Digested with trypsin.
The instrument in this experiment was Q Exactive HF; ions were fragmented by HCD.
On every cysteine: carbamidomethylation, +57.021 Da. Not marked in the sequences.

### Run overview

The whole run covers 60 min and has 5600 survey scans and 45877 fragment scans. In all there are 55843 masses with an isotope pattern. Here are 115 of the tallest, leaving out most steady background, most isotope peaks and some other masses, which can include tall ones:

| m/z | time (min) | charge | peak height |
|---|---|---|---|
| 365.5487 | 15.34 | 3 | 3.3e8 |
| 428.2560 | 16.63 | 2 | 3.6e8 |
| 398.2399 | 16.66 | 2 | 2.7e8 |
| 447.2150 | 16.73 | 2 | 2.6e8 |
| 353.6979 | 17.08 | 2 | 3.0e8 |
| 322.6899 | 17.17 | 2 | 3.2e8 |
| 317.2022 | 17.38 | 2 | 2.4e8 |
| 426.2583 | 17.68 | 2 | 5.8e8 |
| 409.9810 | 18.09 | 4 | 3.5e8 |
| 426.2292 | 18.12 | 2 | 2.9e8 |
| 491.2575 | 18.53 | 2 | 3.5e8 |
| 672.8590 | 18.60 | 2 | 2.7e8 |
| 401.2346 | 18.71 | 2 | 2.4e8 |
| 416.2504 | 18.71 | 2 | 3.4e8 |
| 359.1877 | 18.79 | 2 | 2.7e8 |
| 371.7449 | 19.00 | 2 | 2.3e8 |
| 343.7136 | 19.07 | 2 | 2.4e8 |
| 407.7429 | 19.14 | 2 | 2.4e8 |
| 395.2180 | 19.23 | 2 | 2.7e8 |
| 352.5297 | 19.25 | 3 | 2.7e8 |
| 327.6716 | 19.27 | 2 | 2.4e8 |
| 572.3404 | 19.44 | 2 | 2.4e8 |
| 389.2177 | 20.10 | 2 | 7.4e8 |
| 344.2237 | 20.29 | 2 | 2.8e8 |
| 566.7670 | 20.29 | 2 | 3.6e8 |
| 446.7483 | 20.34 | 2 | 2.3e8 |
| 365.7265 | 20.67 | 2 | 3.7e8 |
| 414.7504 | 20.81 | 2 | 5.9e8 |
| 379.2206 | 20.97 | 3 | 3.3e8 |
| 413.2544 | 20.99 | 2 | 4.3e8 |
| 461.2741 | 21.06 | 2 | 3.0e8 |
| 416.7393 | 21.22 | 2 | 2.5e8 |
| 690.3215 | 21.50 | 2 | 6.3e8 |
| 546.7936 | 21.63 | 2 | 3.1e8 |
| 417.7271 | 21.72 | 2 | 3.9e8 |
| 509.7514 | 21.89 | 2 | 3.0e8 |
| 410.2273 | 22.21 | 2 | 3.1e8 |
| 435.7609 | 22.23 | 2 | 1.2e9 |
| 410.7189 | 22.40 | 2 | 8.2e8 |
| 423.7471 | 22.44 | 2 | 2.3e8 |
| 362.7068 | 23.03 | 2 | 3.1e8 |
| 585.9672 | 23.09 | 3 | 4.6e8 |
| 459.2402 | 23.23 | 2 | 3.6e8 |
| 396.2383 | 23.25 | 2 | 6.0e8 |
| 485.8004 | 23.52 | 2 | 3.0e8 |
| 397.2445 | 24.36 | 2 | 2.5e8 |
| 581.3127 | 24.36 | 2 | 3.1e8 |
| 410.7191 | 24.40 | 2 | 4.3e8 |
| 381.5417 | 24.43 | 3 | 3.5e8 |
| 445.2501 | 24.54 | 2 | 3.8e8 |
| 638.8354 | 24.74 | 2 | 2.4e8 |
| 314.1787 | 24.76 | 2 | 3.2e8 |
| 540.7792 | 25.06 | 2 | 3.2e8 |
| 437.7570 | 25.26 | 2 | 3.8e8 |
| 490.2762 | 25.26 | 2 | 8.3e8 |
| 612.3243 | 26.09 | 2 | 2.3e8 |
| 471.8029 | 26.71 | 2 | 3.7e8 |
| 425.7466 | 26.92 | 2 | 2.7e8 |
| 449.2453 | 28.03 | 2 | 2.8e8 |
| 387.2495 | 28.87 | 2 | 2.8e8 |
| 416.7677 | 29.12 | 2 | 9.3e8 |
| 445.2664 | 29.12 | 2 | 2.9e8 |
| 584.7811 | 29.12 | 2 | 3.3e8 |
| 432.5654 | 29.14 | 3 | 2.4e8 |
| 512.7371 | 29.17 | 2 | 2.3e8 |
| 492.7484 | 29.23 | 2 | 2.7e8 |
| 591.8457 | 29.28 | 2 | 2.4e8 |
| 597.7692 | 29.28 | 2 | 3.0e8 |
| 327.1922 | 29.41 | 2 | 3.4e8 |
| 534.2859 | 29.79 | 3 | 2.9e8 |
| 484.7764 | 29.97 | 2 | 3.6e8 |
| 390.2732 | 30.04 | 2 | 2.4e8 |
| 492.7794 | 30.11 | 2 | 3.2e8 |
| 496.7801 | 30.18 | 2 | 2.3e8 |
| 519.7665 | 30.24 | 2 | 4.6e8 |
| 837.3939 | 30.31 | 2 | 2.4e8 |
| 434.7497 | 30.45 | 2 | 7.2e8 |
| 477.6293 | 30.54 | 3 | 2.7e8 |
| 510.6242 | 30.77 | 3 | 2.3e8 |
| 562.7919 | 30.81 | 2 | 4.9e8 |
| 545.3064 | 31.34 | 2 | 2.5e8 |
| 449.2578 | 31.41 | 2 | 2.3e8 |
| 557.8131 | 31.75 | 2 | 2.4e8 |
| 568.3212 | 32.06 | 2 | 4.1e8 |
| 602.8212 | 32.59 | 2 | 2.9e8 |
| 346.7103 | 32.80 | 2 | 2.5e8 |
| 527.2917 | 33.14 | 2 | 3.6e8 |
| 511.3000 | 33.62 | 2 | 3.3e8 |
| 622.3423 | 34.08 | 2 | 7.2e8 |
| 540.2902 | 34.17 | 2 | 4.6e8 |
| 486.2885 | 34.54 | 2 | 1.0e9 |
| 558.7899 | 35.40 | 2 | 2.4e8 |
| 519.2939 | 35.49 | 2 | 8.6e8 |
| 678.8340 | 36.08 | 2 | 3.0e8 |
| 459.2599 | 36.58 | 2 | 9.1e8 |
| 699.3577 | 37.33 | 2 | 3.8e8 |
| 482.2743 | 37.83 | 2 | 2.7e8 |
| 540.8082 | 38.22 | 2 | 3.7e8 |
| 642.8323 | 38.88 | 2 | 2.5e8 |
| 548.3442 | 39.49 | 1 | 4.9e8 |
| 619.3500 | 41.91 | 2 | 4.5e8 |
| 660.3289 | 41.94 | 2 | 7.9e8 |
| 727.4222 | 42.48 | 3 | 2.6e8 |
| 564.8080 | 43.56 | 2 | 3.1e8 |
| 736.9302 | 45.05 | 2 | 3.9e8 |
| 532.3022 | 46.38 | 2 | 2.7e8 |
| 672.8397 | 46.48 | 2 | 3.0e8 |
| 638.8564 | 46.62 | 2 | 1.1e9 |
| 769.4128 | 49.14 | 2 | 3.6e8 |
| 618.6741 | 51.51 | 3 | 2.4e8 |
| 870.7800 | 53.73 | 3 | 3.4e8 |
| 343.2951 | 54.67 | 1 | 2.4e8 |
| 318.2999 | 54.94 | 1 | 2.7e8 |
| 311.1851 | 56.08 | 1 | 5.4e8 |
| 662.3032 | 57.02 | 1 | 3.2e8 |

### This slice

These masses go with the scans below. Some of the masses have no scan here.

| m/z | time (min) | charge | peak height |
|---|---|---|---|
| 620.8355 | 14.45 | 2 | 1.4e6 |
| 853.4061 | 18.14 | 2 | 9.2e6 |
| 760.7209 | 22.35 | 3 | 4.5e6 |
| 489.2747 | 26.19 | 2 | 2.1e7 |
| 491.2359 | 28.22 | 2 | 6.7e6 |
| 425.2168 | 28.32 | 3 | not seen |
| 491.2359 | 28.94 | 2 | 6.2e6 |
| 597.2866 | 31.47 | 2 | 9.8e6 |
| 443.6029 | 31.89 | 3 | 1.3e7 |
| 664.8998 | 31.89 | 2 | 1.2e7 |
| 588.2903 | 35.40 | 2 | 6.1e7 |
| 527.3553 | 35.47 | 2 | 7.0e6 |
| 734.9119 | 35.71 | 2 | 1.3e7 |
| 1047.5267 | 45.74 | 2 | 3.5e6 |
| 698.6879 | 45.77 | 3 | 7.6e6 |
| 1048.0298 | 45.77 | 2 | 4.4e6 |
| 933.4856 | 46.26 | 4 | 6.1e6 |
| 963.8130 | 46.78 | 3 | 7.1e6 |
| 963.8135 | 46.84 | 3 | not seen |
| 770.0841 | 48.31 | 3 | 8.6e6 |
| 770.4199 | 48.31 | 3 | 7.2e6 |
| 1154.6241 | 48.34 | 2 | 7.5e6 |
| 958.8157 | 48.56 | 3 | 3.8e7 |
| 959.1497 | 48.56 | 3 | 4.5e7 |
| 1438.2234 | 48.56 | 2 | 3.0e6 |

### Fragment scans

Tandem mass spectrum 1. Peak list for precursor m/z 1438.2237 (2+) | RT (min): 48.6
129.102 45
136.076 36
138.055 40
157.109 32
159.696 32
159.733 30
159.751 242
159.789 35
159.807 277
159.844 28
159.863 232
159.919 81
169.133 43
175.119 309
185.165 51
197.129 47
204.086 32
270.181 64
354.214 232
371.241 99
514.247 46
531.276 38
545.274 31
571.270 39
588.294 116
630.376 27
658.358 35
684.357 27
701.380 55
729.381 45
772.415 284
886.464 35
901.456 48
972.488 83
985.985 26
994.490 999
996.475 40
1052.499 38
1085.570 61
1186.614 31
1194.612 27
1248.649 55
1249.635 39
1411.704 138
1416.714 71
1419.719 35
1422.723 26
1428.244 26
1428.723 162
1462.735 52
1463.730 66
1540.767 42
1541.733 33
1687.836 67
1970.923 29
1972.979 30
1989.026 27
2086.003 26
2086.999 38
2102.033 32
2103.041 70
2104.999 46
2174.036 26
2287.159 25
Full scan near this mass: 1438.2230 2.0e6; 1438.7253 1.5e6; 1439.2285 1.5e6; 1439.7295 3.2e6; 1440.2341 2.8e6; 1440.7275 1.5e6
Fragment matches: 175.119 y1; 371.241 y3; 531.276 y4; 588.294 y5; 701.380 y6; 772.415 y7; 901.456 y8; 972.488 y9; 1085.570 y10; 1248.649 y11; 1411.704 y12; 1540.767 y13; 1687.836 y14; 994.490 y17++; 270.181 b3; 545.274 b6; 658.358 b7; 886.464 b9; 1186.614 b12; 1462.735 b14; 1972.979 b18; 2102.033 b19; 157.109 y1-H2O; 354.214 y3-NH3; 514.247 y4-NH3; 571.270 y5-NH3; 684.357 y6-NH3; 1970.923 y17-NH3; 985.985 y17-NH3++; 2086.003 y18-NH3; 185.165 a2; 1428.723 precursor-NH3++; 169.133 int(PV-CO); 197.129 int(PV); 136.076 Y immonium; 1463.730 b14 isotope; 2086.999 y18-NH3 isotope; 2103.041 b19 isotope
Peptide: VIGMSGLLDGSRFEYYLAEAIGCPVR with an M+2 precursor [near certain, 99%]

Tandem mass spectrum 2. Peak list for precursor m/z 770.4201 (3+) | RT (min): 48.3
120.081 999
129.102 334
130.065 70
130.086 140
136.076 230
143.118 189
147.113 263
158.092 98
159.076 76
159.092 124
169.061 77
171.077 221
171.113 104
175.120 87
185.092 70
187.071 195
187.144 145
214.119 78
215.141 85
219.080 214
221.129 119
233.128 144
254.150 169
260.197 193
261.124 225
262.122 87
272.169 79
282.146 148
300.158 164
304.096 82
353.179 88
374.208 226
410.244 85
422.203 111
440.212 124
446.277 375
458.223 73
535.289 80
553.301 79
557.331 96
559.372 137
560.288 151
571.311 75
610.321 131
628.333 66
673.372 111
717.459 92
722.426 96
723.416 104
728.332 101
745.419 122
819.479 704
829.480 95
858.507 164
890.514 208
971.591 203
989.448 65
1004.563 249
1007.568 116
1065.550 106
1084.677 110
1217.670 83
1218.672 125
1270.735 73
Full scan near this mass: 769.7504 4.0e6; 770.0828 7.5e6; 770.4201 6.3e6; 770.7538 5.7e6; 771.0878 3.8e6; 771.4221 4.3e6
Fragment matches: 147.113 y1; 260.197 y2; 446.277 y3; 722.426 y5; 819.479 y6; 410.244 y6++; 890.514 y7; 1004.563 y8; 1217.670 y11; 187.071 b2; 300.158 b3; 458.223 b5; 571.311 b6; 628.333 b7; 129.102 y1-H2O; 130.086 y1-NH3; 169.061 b2-H2O; 282.146 b3-H2O; 353.179 b4-H2O; 440.212 b5-H2O; 553.301 b6-H2O; 610.321 b7-H2O; 159.076 a2; 143.118 int(GL-CO); 171.113 int(GL); 187.144 int(LT-CO); 214.119 int(VN); 215.141 int(LT); 233.128 int(PY-CO); 261.124 int(PY); 262.122 int(FGG); 374.208 int(PYI); 560.288 int(PYIW); 673.372 int(PYIWL); 120.081 F immonium; 136.076 Y immonium; 159.092 W immonium; 1218.672 y11 isotope
Peptide: EGLASLGLTTFGGVNAPYIWLK with an M+2 precursor [near certain, 99%]

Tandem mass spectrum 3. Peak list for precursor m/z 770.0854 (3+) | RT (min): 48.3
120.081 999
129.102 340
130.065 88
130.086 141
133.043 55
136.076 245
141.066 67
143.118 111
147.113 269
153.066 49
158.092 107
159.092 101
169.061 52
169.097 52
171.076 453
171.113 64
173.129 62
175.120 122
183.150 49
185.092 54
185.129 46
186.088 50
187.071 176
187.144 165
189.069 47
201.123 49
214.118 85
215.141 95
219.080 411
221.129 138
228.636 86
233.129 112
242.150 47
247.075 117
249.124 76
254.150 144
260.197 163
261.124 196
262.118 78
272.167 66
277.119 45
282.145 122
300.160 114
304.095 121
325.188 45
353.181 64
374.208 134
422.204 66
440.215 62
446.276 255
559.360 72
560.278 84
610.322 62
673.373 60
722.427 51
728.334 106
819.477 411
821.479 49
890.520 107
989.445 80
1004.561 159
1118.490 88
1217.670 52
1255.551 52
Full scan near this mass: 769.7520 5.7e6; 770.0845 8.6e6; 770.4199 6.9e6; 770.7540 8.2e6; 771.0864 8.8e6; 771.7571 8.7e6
Fragment matches: 147.113 y1; 260.197 y2; 446.276 y3; 559.360 y4; 722.427 y5; 819.477 y6; 890.520 y7; 1004.561 y8; 1217.670 y11; 187.071 b2; 300.160 b3; 129.102 y1-H2O; 130.086 y1-NH3; 169.061 b2-H2O; 282.145 b3-H2O; 353.181 b4-H2O; 440.215 b5-H2O; 610.322 b7-H2O; 143.118 int(GL-CO); 158.092 int(NA-CO); 169.097 int(AP); 171.113 int(GL); 173.129 int(SL-CO); 185.129 int(LA); 186.088 int(NA); 187.144 int(LT-CO); 201.123 int(SL); 214.118 int(VN); 215.141 int(LT); 221.129 int(TF-CO); 233.129 int(PY-CO); 242.150 int(GLA); 249.124 int(TF); 261.124 int(PY); 262.118 int(FGG); 374.208 int(PYI); 673.373 int(PYIWL); 120.081 F immonium; 136.076 Y immonium; 159.092 W immonium
Peptide: EGLASLGLTTFGGVNAPYIWLK with an M+1 precursor [near certain, 99%]

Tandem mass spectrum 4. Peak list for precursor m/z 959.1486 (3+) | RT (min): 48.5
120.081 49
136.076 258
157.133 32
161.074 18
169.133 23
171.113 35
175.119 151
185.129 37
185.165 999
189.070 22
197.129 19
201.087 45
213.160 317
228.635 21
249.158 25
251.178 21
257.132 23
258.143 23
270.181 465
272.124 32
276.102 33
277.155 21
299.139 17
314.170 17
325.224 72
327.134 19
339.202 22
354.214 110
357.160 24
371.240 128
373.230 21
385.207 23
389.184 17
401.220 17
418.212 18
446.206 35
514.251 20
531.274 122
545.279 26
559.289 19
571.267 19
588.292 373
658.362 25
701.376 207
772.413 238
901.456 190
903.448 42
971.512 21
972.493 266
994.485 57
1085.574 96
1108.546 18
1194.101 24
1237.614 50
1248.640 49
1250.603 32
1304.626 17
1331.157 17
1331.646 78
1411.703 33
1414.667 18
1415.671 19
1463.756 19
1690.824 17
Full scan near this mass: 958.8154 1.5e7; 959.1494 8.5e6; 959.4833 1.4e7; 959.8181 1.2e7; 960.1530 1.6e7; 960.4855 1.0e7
Fragment matches: 175.119 y1; 371.240 y3; 531.274 y4; 588.292 y5; 701.376 y6; 772.413 y7; 901.456 y8; 972.493 y9; 1085.574 y10; 1248.640 y11; 1411.703 y12; 994.485 y17++; 1108.546 y19++; 213.160 b2; 270.181 b3; 401.220 b4; 545.279 b6; 658.362 b7; 354.214 y3-NH3; 571.267 y5-NH3; 185.165 a2; 373.230 a4; 157.133 int(LA-CO); 161.074 int(GM-CO); 169.133 int(PV-CO); 171.113 int(IG); 185.129 int(LA); 189.070 int(GM); 197.129 int(PV); 201.087 int(AE); 249.158 int(YL-CO); 258.143 int(SGL); 272.124 int(AEA); 276.102 int(GMS); 277.155 int(YL); 299.139 int(YY-CO); 314.170 int(LAE); 327.134 int(YY); 357.160 int(CPV); 385.207 int(LAEA); 389.184 int(IGMS); 120.081 F immonium; 136.076 Y immonium
Peptide: VIGMSGLLDGSRFEYYLAEAIGCPVR with an M+2 precursor [near certain, 99%]

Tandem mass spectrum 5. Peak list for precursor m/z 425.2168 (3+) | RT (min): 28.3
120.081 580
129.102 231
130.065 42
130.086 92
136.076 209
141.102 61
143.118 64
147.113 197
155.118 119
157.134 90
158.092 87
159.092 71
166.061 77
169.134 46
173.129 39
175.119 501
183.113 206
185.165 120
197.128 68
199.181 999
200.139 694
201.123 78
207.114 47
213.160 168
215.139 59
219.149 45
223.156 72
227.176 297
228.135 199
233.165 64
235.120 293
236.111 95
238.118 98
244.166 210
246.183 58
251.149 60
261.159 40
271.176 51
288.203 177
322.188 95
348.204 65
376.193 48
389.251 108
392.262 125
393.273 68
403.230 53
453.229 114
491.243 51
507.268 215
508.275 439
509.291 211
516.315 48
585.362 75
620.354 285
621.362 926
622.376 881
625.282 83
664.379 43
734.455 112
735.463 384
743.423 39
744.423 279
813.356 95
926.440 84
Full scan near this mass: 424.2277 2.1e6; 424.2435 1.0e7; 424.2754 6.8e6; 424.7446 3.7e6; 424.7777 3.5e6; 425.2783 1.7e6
Fragment matches: 175.119 y1; 322.188 y2; 453.229 y3; 625.282 y5; 813.356 y7; 926.440 y8; 348.204 b3; 158.092 y1-NH3; 120.081 F immonium
Peptide: IPHISTGDMFR [very likely, 90%]

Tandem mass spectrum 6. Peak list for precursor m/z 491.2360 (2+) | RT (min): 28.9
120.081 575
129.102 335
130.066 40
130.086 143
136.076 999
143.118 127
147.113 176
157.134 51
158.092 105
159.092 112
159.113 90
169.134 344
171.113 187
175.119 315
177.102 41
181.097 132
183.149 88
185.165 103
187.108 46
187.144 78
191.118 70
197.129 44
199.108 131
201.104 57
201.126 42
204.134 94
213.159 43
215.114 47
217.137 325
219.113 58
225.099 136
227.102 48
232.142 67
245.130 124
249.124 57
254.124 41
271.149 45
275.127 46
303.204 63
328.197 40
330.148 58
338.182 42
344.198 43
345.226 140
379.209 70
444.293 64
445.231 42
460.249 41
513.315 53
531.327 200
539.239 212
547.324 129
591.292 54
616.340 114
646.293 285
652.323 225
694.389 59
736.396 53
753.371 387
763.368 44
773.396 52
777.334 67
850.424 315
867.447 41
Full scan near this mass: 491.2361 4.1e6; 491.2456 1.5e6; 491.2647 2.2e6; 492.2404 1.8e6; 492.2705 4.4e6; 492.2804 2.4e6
Fragment matches: 175.119 y1; 379.209 y3; 539.239 y4; 652.323 y5; 753.371 y6; 850.424 y7; 330.148 b3; 158.092 y1-NH3; 201.104 a2; 120.081 F immonium
Peptide: MPTLCGFR [very likely, 90%] or MPTICGFR [long shot, 5%]

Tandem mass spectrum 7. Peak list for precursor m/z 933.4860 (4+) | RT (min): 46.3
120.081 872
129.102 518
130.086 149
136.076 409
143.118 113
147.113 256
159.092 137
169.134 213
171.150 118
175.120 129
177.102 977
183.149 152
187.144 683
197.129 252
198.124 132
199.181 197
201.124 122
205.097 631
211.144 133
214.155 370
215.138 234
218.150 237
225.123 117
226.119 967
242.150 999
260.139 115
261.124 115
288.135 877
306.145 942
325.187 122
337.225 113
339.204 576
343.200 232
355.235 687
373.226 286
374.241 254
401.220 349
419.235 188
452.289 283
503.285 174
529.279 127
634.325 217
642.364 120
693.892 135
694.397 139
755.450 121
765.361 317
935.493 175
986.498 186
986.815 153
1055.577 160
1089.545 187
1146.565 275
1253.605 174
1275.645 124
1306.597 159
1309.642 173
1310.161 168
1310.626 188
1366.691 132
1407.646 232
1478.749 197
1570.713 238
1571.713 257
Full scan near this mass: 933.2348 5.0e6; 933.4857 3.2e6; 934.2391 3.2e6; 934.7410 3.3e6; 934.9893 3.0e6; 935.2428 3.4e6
Fragment matches: 147.113 y1; 218.150 y2; 374.241 y4; 503.285 y5; 634.325 y6; 765.361 y7; 1089.545 y10; 1146.565 y11; 1306.597 y12; 1407.646 y13; 1570.713 y14; 1309.642 y23++; 1478.749 y26++; 205.097 b2; 306.145 b3; 129.102 y1-H2O; 130.086 y1-NH3; 201.124 y2-NH3; 288.135 b3-H2O; 401.220 b4-H2O; 529.279 b5-H2O; 642.364 b6-H2O; 755.450 b7-H2O; 177.102 a2; 183.149 int(LP-CO); 187.144 int(TI-CO); 197.129 int(TI-H2O); 198.124 int(PQ-CO); 211.144 int(LP); 214.155 int(IQ-CO); 215.138 int(TI); 226.119 int(PQ); 242.150 int(IQ); 325.187 int(PNI); 339.204 int(LPQ); 343.200 int(TIQ); 355.235 int(IQL); 452.289 int(QLLP); 120.081 F immonium; 136.076 Y immonium; 1571.713 y14 isotope
Peptide: GFTIQLLPQILAENKIEHIYTCGPNIMMEGVAK with an M+2 precursor [very likely, 95%]

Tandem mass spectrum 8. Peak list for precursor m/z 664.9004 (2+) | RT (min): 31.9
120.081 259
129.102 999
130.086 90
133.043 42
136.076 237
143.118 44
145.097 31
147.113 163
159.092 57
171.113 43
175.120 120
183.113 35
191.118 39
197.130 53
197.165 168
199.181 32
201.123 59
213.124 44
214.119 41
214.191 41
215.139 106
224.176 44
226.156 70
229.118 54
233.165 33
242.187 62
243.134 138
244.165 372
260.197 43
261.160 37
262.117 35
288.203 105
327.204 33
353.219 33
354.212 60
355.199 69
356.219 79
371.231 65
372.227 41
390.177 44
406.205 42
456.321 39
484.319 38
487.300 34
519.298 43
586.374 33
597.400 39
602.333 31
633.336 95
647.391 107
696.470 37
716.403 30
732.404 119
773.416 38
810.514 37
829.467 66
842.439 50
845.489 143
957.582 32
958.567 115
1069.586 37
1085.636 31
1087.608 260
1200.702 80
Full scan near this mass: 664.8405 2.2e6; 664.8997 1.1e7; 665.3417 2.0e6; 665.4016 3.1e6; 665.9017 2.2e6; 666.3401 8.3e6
Fragment matches: 147.113 y1; 244.165 y2; 372.227 y3; 519.298 y4; 633.336 y5; 732.404 y6; 845.489 y7; 958.567 y8; 1087.608 y9; 1200.702 y10; 242.187 b2; 371.231 b3; 484.319 b4; 597.400 b5; 696.470 b6; 810.514 b7; 957.582 b8; 1085.636 b9; 129.102 y1-H2O; 130.086 y1-NH3; 226.156 y2-H2O; 354.212 y3-H2O; 355.199 y3-NH3; 224.176 b2-H2O; 353.219 b3-H2O; 214.191 a2; 456.321 a4; 214.119 int(VN); 215.139 int(IE-CO); 243.134 int(IE); 262.117 int(NF); 327.204 int(LVN); 356.219 int(IEI); 390.177 int(NFQ); 120.081 F immonium
Peptide: KIEILVNFQPK [near certain, 99%]

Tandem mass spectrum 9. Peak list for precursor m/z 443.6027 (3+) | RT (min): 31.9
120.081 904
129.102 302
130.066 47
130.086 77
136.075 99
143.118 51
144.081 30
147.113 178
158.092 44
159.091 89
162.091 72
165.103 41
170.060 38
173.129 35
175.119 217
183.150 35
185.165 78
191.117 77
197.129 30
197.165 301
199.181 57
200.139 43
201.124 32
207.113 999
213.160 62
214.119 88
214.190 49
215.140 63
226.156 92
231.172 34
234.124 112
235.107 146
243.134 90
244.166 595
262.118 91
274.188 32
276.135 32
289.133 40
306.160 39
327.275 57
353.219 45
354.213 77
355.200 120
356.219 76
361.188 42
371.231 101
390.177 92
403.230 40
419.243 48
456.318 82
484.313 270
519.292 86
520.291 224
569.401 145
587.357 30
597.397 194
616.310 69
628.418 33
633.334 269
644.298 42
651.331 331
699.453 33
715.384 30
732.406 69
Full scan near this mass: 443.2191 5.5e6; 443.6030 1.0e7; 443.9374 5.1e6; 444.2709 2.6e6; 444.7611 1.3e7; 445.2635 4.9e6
Same neutral mass as scan 8, at another charge and at about the same time. The peaks in common include that scan's b3, b4, b5, y1, y2, y4, y5 and y6.
Fragment matches: 147.113 y1; 244.166 y2; 519.292 y4; 633.334 y5; 732.406 y6; 371.231 b3; 484.313 b4; 597.397 b5; 129.102 y1-H2O; 130.086 y1-NH3; 226.156 y2-H2O; 354.213 y3-H2O; 355.200 y3-NH3; 616.310 y5-NH3; 715.384 y6-NH3; 353.219 b3-H2O; 214.190 a2; 456.318 a4; 569.401 a5; 356.219 int(IEI); 361.188 int(VNF); 390.177 int(NFQ); 120.081 F immonium
Peptide: KIEILVNFQPK [near certain, 99%]

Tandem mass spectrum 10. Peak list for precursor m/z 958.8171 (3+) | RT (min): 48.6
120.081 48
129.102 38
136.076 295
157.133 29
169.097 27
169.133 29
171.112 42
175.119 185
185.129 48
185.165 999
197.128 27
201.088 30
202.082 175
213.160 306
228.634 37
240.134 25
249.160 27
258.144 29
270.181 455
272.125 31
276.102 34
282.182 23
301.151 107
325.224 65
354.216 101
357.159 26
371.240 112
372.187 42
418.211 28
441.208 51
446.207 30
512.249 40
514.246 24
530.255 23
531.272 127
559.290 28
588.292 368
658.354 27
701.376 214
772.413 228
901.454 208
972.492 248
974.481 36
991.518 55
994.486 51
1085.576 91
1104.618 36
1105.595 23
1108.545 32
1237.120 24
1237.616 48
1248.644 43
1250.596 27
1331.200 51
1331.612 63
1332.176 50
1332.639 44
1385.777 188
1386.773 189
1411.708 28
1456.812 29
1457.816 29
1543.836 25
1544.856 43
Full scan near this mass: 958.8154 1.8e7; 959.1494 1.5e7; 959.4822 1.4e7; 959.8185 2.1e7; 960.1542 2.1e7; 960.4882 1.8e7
Fragment matches: 175.119 y1; 371.240 y3; 531.272 y4; 588.292 y5; 701.376 y6; 772.413 y7; 901.454 y8; 972.492 y9; 1085.576 y10; 1248.644 y11; 1411.708 y12; 994.486 y17++; 1108.545 y19++; 1237.120 y22++; 213.160 b2; 270.181 b3; 658.354 b7; 354.216 y3-NH3; 514.246 y4-NH3; 185.165 a2; 157.133 int(LA-CO); 169.133 int(PV-CO); 171.112 int(IG); 185.129 int(LA); 197.128 int(PV); 201.088 int(AE); 240.134 int(SGL-H2O); 258.144 int(SGL); 272.125 int(AEA); 276.102 int(GMS); 357.159 int(CPV); 120.081 F immonium; 136.076 Y immonium; 1237.616 y22++ isotope
Peptide: VIGMSGLLDGSRFEYYLAEAIGCPVR with an M+1 precursor [near certain, 99%]

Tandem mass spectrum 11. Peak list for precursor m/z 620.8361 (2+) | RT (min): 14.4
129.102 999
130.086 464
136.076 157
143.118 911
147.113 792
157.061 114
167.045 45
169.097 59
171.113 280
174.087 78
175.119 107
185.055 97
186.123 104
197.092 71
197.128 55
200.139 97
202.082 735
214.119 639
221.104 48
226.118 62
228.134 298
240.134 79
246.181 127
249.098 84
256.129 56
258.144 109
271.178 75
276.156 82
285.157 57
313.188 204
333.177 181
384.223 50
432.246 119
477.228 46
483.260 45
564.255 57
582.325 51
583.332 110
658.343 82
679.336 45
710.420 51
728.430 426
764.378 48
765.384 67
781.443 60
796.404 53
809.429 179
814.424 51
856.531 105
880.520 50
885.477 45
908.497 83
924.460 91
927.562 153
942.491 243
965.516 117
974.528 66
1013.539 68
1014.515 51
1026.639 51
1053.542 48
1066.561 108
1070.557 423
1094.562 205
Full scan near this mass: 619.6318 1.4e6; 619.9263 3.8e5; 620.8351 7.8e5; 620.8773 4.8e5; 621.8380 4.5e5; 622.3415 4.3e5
Fragment matches: 147.113 y1; 276.156 y2; 333.177 y3; 432.246 y4; 658.343 y6; 885.477 y8; 1013.539 y10; 1070.557 y11; 171.113 b2; 228.134 b3; 583.332 b7; 809.429 b9; 908.497 b10; 965.516 b11; 483.260 b11++; 1094.562 b12; 129.102 y1-H2O; 130.086 y1-NH3; 258.144 y2-H2O; 1053.542 y11-NH3; 143.118 a2; 200.139 a3; 1066.561 a12
Peptide: GLGAGARPEVGEK [near certain, 99%]

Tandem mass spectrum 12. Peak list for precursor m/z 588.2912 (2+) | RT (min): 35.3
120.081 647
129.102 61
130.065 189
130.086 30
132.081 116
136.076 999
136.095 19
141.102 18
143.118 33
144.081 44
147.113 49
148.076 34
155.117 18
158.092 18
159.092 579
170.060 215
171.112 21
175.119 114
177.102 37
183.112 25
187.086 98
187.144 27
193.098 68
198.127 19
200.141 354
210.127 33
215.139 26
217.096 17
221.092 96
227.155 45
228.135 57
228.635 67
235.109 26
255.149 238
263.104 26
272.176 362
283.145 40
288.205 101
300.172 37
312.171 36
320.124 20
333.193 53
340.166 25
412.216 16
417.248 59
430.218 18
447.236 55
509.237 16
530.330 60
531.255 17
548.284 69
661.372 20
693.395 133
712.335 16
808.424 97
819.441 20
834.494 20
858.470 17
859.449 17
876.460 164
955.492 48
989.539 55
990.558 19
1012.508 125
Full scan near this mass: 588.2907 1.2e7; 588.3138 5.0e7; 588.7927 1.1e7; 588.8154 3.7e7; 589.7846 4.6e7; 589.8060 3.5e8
Fragment matches: 175.119 y1; 288.205 y2; 417.248 y3; 530.330 y4; 693.395 y5; 808.424 y6; 955.492 y7; 1012.508 y8; 221.092 b2; 158.092 y1-NH3; 193.098 a2; 340.166 a3; 235.109 int(FD-CO); 263.104 int(FD); 320.124 int(GFD); 120.081 F immonium; 136.076 Y immonium
Peptide: YGFDYIEIR [near certain, 99%]

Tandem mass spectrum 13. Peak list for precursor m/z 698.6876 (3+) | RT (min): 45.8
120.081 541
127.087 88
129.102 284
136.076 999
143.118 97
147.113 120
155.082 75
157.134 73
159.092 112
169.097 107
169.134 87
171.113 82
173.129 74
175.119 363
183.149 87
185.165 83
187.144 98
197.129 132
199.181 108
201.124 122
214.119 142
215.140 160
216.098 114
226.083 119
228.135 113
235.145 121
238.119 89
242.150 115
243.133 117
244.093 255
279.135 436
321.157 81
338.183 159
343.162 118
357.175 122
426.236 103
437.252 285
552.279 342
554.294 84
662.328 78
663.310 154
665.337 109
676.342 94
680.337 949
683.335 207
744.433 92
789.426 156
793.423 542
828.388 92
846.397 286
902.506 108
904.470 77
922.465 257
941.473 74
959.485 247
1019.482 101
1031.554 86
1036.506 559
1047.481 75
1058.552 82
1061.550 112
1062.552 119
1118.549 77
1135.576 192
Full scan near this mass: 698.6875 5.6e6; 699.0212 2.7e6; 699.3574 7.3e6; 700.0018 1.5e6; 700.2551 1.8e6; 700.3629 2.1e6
Fragment matches: 175.119 y1; 338.183 y2; 437.252 y3; 552.279 y4; 680.337 y5; 793.423 y6; 922.465 y7; 1036.506 y8; 1135.576 y9; 155.082 b2; 426.236 b5; 554.294 b6; 683.335 b7; 846.397 b8; 959.485 b9; 1058.552 b10; 321.157 y2-NH3; 662.328 y5-H2O; 663.310 y5-NH3; 1019.482 y8-NH3; 1118.549 y9-NH3; 238.119 b3-H2O; 828.388 b8-H2O; 941.473 b9-H2O; 127.087 a2; 228.135 a3; 143.118 int(AV-CO); 171.113 int(AV); 214.119 int(VN); 215.140 int(EI-CO); 216.098 int(NE-CO); 226.083 int(NE-H2O); 242.150 int(IQ); 243.133 int(EI); 244.093 int(NE); 343.162 int(VNE); 357.175 int(VQE); 136.076 Y immonium
Peptide: GPTAVQEYIVNEIQDVYR [near certain, 99%]

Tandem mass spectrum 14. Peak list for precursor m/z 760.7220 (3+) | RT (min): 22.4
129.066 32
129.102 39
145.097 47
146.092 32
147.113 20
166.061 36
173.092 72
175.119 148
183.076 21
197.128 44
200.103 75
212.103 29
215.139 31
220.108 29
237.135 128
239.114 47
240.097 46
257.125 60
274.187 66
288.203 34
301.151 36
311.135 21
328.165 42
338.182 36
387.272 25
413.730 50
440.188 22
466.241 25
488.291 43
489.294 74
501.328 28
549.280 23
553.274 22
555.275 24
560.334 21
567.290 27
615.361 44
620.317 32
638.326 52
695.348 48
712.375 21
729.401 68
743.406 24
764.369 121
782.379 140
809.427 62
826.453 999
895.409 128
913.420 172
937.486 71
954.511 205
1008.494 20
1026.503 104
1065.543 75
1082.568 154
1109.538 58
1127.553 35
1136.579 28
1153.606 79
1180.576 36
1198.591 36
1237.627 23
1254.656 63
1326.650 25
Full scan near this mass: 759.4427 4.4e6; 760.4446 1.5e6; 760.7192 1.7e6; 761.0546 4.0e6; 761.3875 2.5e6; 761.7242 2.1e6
Fragment matches: 175.119 y1; 274.187 y2; 387.272 y3; 615.361 y5; 729.401 y6; 826.453 y7; 413.730 y7++; 954.511 y8; 1082.568 y9; 1153.606 y10; 1254.656 y11; 237.135 b2; 338.182 b3; 466.241 b4; 567.290 b5; 638.326 b6; 695.348 b7; 782.379 b8; 913.420 b9; 1026.503 b10; 1127.553 b11; 1198.591 b12; 1326.650 b13; 712.375 y6-NH3; 809.427 y7-NH3; 937.486 y8-NH3; 1065.543 y9-NH3; 1136.579 y10-NH3; 1237.627 y11-NH3; 549.280 b5-H2O; 620.317 b6-H2O; 764.369 b8-H2O; 895.409 b9-H2O; 1008.494 b10-H2O; 1109.538 b11-H2O; 555.275 b11-H2O++; 1180.576 b12-H2O; 129.066 int(AG); 145.097 int(TA-CO); 173.092 int(TA); 197.128 int(LT-H2O); 200.103 int(AQ); 212.103 int(PN); 215.139 int(LT); 239.114 int(HT); 257.125 int(QQ); 301.151 int(QTA); 440.188 int(PNNN); 553.274 int(PNNNI)
Peptide: VHTQTAGSMLTAQQPNNNIVR [near certain, 99%]

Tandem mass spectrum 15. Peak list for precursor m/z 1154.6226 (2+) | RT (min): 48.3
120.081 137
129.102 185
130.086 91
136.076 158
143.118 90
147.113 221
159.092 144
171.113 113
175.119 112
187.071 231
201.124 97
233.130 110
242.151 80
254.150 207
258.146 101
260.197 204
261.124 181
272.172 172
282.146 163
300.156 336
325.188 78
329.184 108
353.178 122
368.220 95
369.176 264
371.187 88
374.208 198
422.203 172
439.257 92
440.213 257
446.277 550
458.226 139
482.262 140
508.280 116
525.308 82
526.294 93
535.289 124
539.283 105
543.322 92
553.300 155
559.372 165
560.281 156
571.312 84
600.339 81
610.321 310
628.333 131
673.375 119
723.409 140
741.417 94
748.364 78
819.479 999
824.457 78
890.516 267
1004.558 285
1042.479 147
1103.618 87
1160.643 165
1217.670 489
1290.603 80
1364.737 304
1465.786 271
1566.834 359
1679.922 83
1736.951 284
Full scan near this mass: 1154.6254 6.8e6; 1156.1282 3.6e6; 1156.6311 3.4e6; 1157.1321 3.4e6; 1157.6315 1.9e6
Fragment matches: 147.113 y1; 260.197 y2; 446.277 y3; 819.479 y6; 890.516 y7; 1004.558 y8; 1103.618 y9; 1160.643 y10; 1217.670 y11; 1364.737 y12; 1465.786 y13; 1566.834 y14; 1679.922 y15; 1736.951 y16; 187.071 b2; 300.156 b3; 458.226 b5; 571.312 b6; 628.333 b7; 741.417 b8; 129.102 y1-H2O; 130.086 y1-NH3; 282.146 b3-H2O; 440.213 b5-H2O; 553.300 b6-H2O; 610.321 b7-H2O; 723.409 b8-H2O; 824.457 b9-H2O; 600.339 a7; 143.118 int(GL-CO); 171.113 int(GL); 201.124 int(SL); 233.130 int(PY-CO); 242.151 int(GLA); 258.146 int(SLG); 261.124 int(PY); 329.184 int(GLAS); 374.208 int(PYI); 673.375 int(PYIWL); 120.081 F immonium; 136.076 Y immonium; 159.092 W immonium
Peptide: EGLASLGLTTFGGVNAPYIWLK with an M+1 precursor [near certain, 99%]

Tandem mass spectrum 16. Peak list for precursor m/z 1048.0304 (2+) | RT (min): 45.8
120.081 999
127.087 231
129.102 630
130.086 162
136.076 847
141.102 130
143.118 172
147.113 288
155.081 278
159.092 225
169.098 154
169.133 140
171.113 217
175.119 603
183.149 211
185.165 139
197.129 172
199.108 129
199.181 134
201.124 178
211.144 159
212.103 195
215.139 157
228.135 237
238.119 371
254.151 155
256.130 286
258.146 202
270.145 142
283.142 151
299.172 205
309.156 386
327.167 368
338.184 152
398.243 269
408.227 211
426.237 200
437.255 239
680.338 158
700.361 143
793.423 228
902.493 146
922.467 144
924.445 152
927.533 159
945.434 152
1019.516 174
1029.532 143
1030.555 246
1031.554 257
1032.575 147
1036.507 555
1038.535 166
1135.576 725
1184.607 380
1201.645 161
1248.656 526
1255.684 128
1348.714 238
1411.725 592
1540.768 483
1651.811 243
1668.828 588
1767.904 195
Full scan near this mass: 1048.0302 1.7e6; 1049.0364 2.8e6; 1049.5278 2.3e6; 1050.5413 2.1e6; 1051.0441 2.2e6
Fragment matches: 175.119 y1; 338.184 y2; 437.255 y3; 680.338 y5; 793.423 y6; 922.467 y7; 1036.507 y8; 1135.576 y9; 1248.656 y10; 1411.725 y11; 1540.768 y12; 1668.828 y13; 1767.904 y14; 155.081 b2; 256.130 b3; 327.167 b4; 426.237 b5; 1651.811 y13-NH3; 238.119 b3-H2O; 309.156 b4-H2O; 408.227 b5-H2O; 127.087 a2; 228.135 a3; 299.172 a4; 398.243 a5; 1038.535 precursor-H2O++; 143.118 int(AV-CO); 171.113 int(AV); 199.108 int(PT); 270.145 int(PTA); 136.076 Y immonium
Peptide: GPTAVQEYIVNEIQDVYR with an M+1 precursor [near certain, 99%]

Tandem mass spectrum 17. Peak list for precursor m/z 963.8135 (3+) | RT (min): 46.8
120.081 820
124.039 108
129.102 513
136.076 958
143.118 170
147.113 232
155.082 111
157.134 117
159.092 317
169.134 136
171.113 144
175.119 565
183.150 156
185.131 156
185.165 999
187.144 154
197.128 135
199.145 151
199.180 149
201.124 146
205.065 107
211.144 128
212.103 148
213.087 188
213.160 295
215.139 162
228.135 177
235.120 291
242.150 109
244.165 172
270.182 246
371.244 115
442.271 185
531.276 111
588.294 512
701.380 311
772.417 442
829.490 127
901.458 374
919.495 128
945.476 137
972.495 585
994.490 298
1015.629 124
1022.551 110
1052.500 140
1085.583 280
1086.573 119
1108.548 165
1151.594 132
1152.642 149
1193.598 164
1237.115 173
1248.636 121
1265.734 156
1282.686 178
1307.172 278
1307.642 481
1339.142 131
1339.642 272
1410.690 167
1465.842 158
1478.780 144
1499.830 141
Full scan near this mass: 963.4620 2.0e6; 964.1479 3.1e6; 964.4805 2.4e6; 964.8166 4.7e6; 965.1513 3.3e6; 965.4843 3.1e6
Fragment matches: 175.119 y1; 371.244 y3; 531.276 y4; 588.294 y5; 701.380 y6; 772.417 y7; 901.458 y8; 972.495 y9; 1085.583 y10; 1248.636 y11; 994.490 y17++; 1108.548 y19++; 1193.598 y21++; 1237.115 y22++; 1339.142 y24++; 213.160 b2; 270.182 b3; 185.165 a2; 143.118 int(IG-CO); 169.134 int(PV-CO); 171.113 int(IG); 197.128 int(PV); 205.065 int(GM[Oxidation]); 242.150 int(AIG); 120.081 F immonium; 136.076 Y immonium; 1339.642 y24++ isotope
Peptide: VIGM[Oxidation]SGLLDGSRFEYYLAEAIGCPVR [near certain, 99%]

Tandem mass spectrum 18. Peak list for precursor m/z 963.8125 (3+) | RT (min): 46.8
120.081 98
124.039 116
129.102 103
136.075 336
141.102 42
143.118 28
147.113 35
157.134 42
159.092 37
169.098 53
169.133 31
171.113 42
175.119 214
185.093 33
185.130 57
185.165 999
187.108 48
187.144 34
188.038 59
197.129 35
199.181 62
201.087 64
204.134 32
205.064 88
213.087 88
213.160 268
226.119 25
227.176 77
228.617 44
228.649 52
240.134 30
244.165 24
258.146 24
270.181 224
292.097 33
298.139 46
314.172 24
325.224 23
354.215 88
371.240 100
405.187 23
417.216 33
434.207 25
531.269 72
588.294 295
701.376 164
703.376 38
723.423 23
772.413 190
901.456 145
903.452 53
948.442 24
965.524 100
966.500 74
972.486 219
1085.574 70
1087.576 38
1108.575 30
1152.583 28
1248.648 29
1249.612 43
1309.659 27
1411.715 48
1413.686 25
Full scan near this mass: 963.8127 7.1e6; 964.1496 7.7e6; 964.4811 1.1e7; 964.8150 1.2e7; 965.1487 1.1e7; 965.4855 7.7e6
Same precursor as scan 17 and at about the same time. Recurring here: scan 17's y4, y5, y6, y7, y8, y9, y10 and y11.
Fragment matches: 175.119 y1; 371.240 y3; 531.269 y4; 588.294 y5; 701.376 y6; 772.413 y7; 901.456 y8; 972.486 y9; 1085.574 y10; 1248.648 y11; 1411.715 y12; 213.160 b2; 270.181 b3; 417.216 b4; 354.215 y3-NH3; 185.165 a2; 143.118 int(IG-CO); 157.134 int(LA-CO); 169.133 int(PV-CO); 171.113 int(IG); 185.130 int(LA); 197.129 int(PV); 199.181 int(LL-CO); 201.087 int(AE); 205.064 int(GM[Oxidation]); 227.176 int(LL); 240.134 int(SGL-H2O); 258.146 int(SGL); 292.097 int(GM[Oxidation]S); 314.172 int(LAE); 120.081 F immonium; 136.075 Y immonium
Peptide: VIGM[Oxidation]SGLLDGSRFEYYLAEAIGCPVR [near certain, 99%]

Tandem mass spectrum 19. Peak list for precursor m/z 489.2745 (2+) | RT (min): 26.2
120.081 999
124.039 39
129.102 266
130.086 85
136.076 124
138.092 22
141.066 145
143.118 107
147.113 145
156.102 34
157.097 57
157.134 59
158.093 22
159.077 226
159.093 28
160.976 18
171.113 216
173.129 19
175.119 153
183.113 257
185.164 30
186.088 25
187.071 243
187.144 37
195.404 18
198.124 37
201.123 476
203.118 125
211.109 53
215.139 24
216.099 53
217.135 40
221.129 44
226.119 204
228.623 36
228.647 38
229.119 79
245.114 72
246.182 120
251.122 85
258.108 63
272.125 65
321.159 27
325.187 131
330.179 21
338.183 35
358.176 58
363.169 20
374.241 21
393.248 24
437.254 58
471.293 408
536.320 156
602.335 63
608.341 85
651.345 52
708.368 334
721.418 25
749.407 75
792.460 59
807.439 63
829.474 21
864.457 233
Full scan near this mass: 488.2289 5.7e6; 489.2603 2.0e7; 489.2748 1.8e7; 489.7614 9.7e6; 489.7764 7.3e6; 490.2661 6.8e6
Fragment matches: 175.119 y1; 338.183 y2; 437.254 y3; 536.320 y4; 651.345 y5; 708.368 y6; 807.439 y7; 864.457 y8; 171.113 b2; 158.093 y1-NH3; 321.159 y2-NH3; 143.118 a2; 272.125 int(VGD); 136.076 Y immonium
Peptide: LGVGDVVYR [near certain, 99%]

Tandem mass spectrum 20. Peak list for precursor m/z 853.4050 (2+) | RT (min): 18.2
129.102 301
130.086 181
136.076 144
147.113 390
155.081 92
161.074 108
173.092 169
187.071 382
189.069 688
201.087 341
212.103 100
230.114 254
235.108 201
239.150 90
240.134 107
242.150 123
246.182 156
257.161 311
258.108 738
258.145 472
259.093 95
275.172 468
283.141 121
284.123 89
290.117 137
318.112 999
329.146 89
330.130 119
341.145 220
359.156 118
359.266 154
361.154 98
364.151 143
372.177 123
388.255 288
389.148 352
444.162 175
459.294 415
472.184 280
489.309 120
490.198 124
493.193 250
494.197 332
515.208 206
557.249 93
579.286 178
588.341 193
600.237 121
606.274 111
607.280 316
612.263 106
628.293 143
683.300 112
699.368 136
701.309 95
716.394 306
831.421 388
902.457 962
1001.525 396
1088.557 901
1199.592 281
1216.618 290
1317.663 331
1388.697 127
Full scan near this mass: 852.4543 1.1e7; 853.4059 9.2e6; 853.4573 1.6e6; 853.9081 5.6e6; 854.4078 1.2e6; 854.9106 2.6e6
Fragment matches: 147.113 y1; 275.172 y2; 388.255 y3; 459.294 y4; 588.341 y5; 716.394 y6; 831.421 y7; 902.457 y8; 1001.525 y9; 1088.557 y10; 1216.618 y11; 1317.663 y12; 1388.697 y13; 189.069 b2; 318.112 b3; 389.148 b4; 490.198 b5; 129.102 y1-H2O; 130.086 y1-NH3; 257.161 y2-H2O; 258.145 y2-NH3; 699.368 y6-NH3; 1199.592 y11-NH3; 472.184 b5-H2O; 161.074 a2; 290.117 a3; 361.154 a4; 155.081 int(AT-H2O); 173.092 int(AT); 187.071 int(GE); 201.087 int(EA); 212.103 int(TQ-H2O); 230.114 int(TQ); 242.150 int(IQ); 258.108 int(QE); 329.146 int(QEA); 359.156 int(GEAT)
Peptide: MGEATQSVADQEAIQK [near certain, 99%]

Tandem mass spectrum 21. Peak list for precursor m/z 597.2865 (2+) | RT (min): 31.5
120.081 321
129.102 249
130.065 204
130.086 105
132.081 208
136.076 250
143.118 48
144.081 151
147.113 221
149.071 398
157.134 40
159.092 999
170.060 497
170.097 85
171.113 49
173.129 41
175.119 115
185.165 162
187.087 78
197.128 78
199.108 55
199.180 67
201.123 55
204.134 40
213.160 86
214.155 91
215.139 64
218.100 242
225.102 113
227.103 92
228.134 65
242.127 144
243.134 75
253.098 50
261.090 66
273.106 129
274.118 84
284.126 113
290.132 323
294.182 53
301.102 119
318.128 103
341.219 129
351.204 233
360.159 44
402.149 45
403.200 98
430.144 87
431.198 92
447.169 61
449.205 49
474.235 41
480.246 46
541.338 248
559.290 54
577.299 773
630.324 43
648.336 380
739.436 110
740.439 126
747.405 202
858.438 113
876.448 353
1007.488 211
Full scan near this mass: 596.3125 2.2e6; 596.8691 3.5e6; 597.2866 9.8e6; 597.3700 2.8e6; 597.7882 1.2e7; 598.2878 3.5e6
Fragment matches: 147.113 y1; 294.182 y2; 351.204 y3; 480.246 y4; 577.299 y5; 648.336 y6; 747.405 y7; 876.448 y8; 1007.488 y9; 318.128 b2; 447.169 b3; 129.102 y1-H2O; 130.086 y1-NH3; 559.290 y5-H2O; 630.324 y6-H2O; 858.438 y8-H2O; 290.132 a2; 143.118 int(VA-CO); 171.113 int(VA); 199.108 int(PE-CO); 227.103 int(PE); 261.090 int(ME); 284.126 int(PEG); 360.159 int(MEV); 431.198 int(MEVA); 120.081 F immonium; 159.092 W immonium
Peptide: WMEVAPEGFK [near certain, 99%]

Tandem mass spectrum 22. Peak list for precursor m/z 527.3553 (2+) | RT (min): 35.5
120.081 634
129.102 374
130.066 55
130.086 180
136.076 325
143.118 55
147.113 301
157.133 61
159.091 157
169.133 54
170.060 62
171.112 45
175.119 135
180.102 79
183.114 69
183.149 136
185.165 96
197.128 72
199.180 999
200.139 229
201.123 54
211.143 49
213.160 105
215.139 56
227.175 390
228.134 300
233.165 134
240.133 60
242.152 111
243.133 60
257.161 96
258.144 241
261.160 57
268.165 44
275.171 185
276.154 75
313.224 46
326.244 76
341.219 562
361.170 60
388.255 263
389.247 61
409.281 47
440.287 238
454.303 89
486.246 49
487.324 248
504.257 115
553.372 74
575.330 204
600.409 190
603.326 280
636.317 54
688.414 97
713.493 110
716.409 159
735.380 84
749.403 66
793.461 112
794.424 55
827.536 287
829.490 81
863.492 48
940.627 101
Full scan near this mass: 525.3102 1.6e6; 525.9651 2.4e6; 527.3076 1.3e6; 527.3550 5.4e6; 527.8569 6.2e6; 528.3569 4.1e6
Fragment matches: 147.113 y1; 275.171 y2; 388.255 y3; 487.324 y4; 600.409 y5; 713.493 y6; 827.536 y7; 940.627 y8; 227.175 b2; 341.219 b3; 454.303 b4; 129.102 y1-H2O; 130.086 y1-NH3; 257.161 y2-H2O; 258.144 y2-NH3; 199.180 a2; 313.224 a3; 185.165 int(IV-CO); 200.139 int(LN-CO); 213.160 int(IV); 228.134 int(LN); 242.152 int(IQ); 326.244 int(LIV); 440.287 int(NLIV)
Peptide: ILNLIVIQK [near certain, 99%]

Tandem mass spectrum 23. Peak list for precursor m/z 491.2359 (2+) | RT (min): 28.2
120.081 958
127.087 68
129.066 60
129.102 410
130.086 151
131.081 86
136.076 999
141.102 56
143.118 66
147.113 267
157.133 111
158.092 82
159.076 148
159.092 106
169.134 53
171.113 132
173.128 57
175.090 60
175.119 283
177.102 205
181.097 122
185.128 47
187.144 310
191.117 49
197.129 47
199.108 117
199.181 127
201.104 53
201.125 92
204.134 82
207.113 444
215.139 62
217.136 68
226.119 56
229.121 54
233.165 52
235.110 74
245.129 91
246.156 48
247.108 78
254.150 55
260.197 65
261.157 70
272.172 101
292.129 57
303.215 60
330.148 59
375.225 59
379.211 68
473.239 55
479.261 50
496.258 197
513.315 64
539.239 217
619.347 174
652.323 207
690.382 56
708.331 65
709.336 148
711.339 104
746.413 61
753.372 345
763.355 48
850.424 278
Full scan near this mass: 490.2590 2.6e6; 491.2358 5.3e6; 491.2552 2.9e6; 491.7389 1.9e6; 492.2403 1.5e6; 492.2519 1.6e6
The same precursor as scan 6. Recurring here: scan 6's b3, y1, y3, y4, y5, y6 and y7.
Fragment matches: 175.119 y1; 379.211 y3; 539.239 y4; 652.323 y5; 753.372 y6; 850.424 y7; 330.148 b3; 158.092 y1-NH3; 201.104 a2; 120.081 F immonium
Peptide: MPTLCGFR [very likely, 90%] or MPTICGFR [long shot, 5%]

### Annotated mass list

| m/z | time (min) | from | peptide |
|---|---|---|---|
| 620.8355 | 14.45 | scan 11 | GLGAGARPEVGEK |
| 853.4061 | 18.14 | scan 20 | MGEATQSVADQEAIQK |
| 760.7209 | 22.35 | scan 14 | VHTQTAGSMLTAQQPNNNIVR |
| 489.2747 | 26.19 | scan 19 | LGVGDVVYR |
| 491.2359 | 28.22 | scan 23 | MPTLCGFR |
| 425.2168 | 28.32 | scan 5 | IPHISTGDMFR |
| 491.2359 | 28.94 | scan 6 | MPTLCGFR |
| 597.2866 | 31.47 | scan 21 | WMEVAPEGFK |
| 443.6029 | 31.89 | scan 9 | KIEILVNFQPK |
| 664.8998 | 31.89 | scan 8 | KIEILVNFQPK |
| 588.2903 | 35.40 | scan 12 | YGFDYIEIR |
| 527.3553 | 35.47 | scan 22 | ILNLIVIQK |
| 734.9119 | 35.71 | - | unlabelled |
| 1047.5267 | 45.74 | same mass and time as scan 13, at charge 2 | GPTAVQEYIVNEIQDVYR |
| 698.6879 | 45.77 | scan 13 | GPTAVQEYIVNEIQDVYR |
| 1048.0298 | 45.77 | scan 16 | GPTAVQEYIVNEIQDVYR with an M+1 precursor |
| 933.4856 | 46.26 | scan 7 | GFTIQLLPQILAENKIEHIYTCGPNIMMEGVAK with an M+2 precursor |
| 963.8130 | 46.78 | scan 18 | VIGM[Oxidation]SGLLDGSRFEYYLAEAIGCPVR |
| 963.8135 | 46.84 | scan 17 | VIGM[Oxidation]SGLLDGSRFEYYLAEAIGCPVR |
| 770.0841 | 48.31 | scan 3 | EGLASLGLTTFGGVNAPYIWLK with an M+1 precursor |
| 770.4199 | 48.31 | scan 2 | EGLASLGLTTFGGVNAPYIWLK with an M+2 precursor |
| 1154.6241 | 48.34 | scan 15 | EGLASLGLTTFGGVNAPYIWLK with an M+1 precursor |
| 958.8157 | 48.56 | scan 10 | VIGMSGLLDGSRFEYYLAEAIGCPVR with an M+1 precursor |
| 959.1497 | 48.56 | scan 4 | VIGMSGLLDGSRFEYYLAEAIGCPVR with an M+2 precursor |
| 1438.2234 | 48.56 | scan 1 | VIGMSGLLDGSRFEYYLAEAIGCPVR with an M+2 precursor |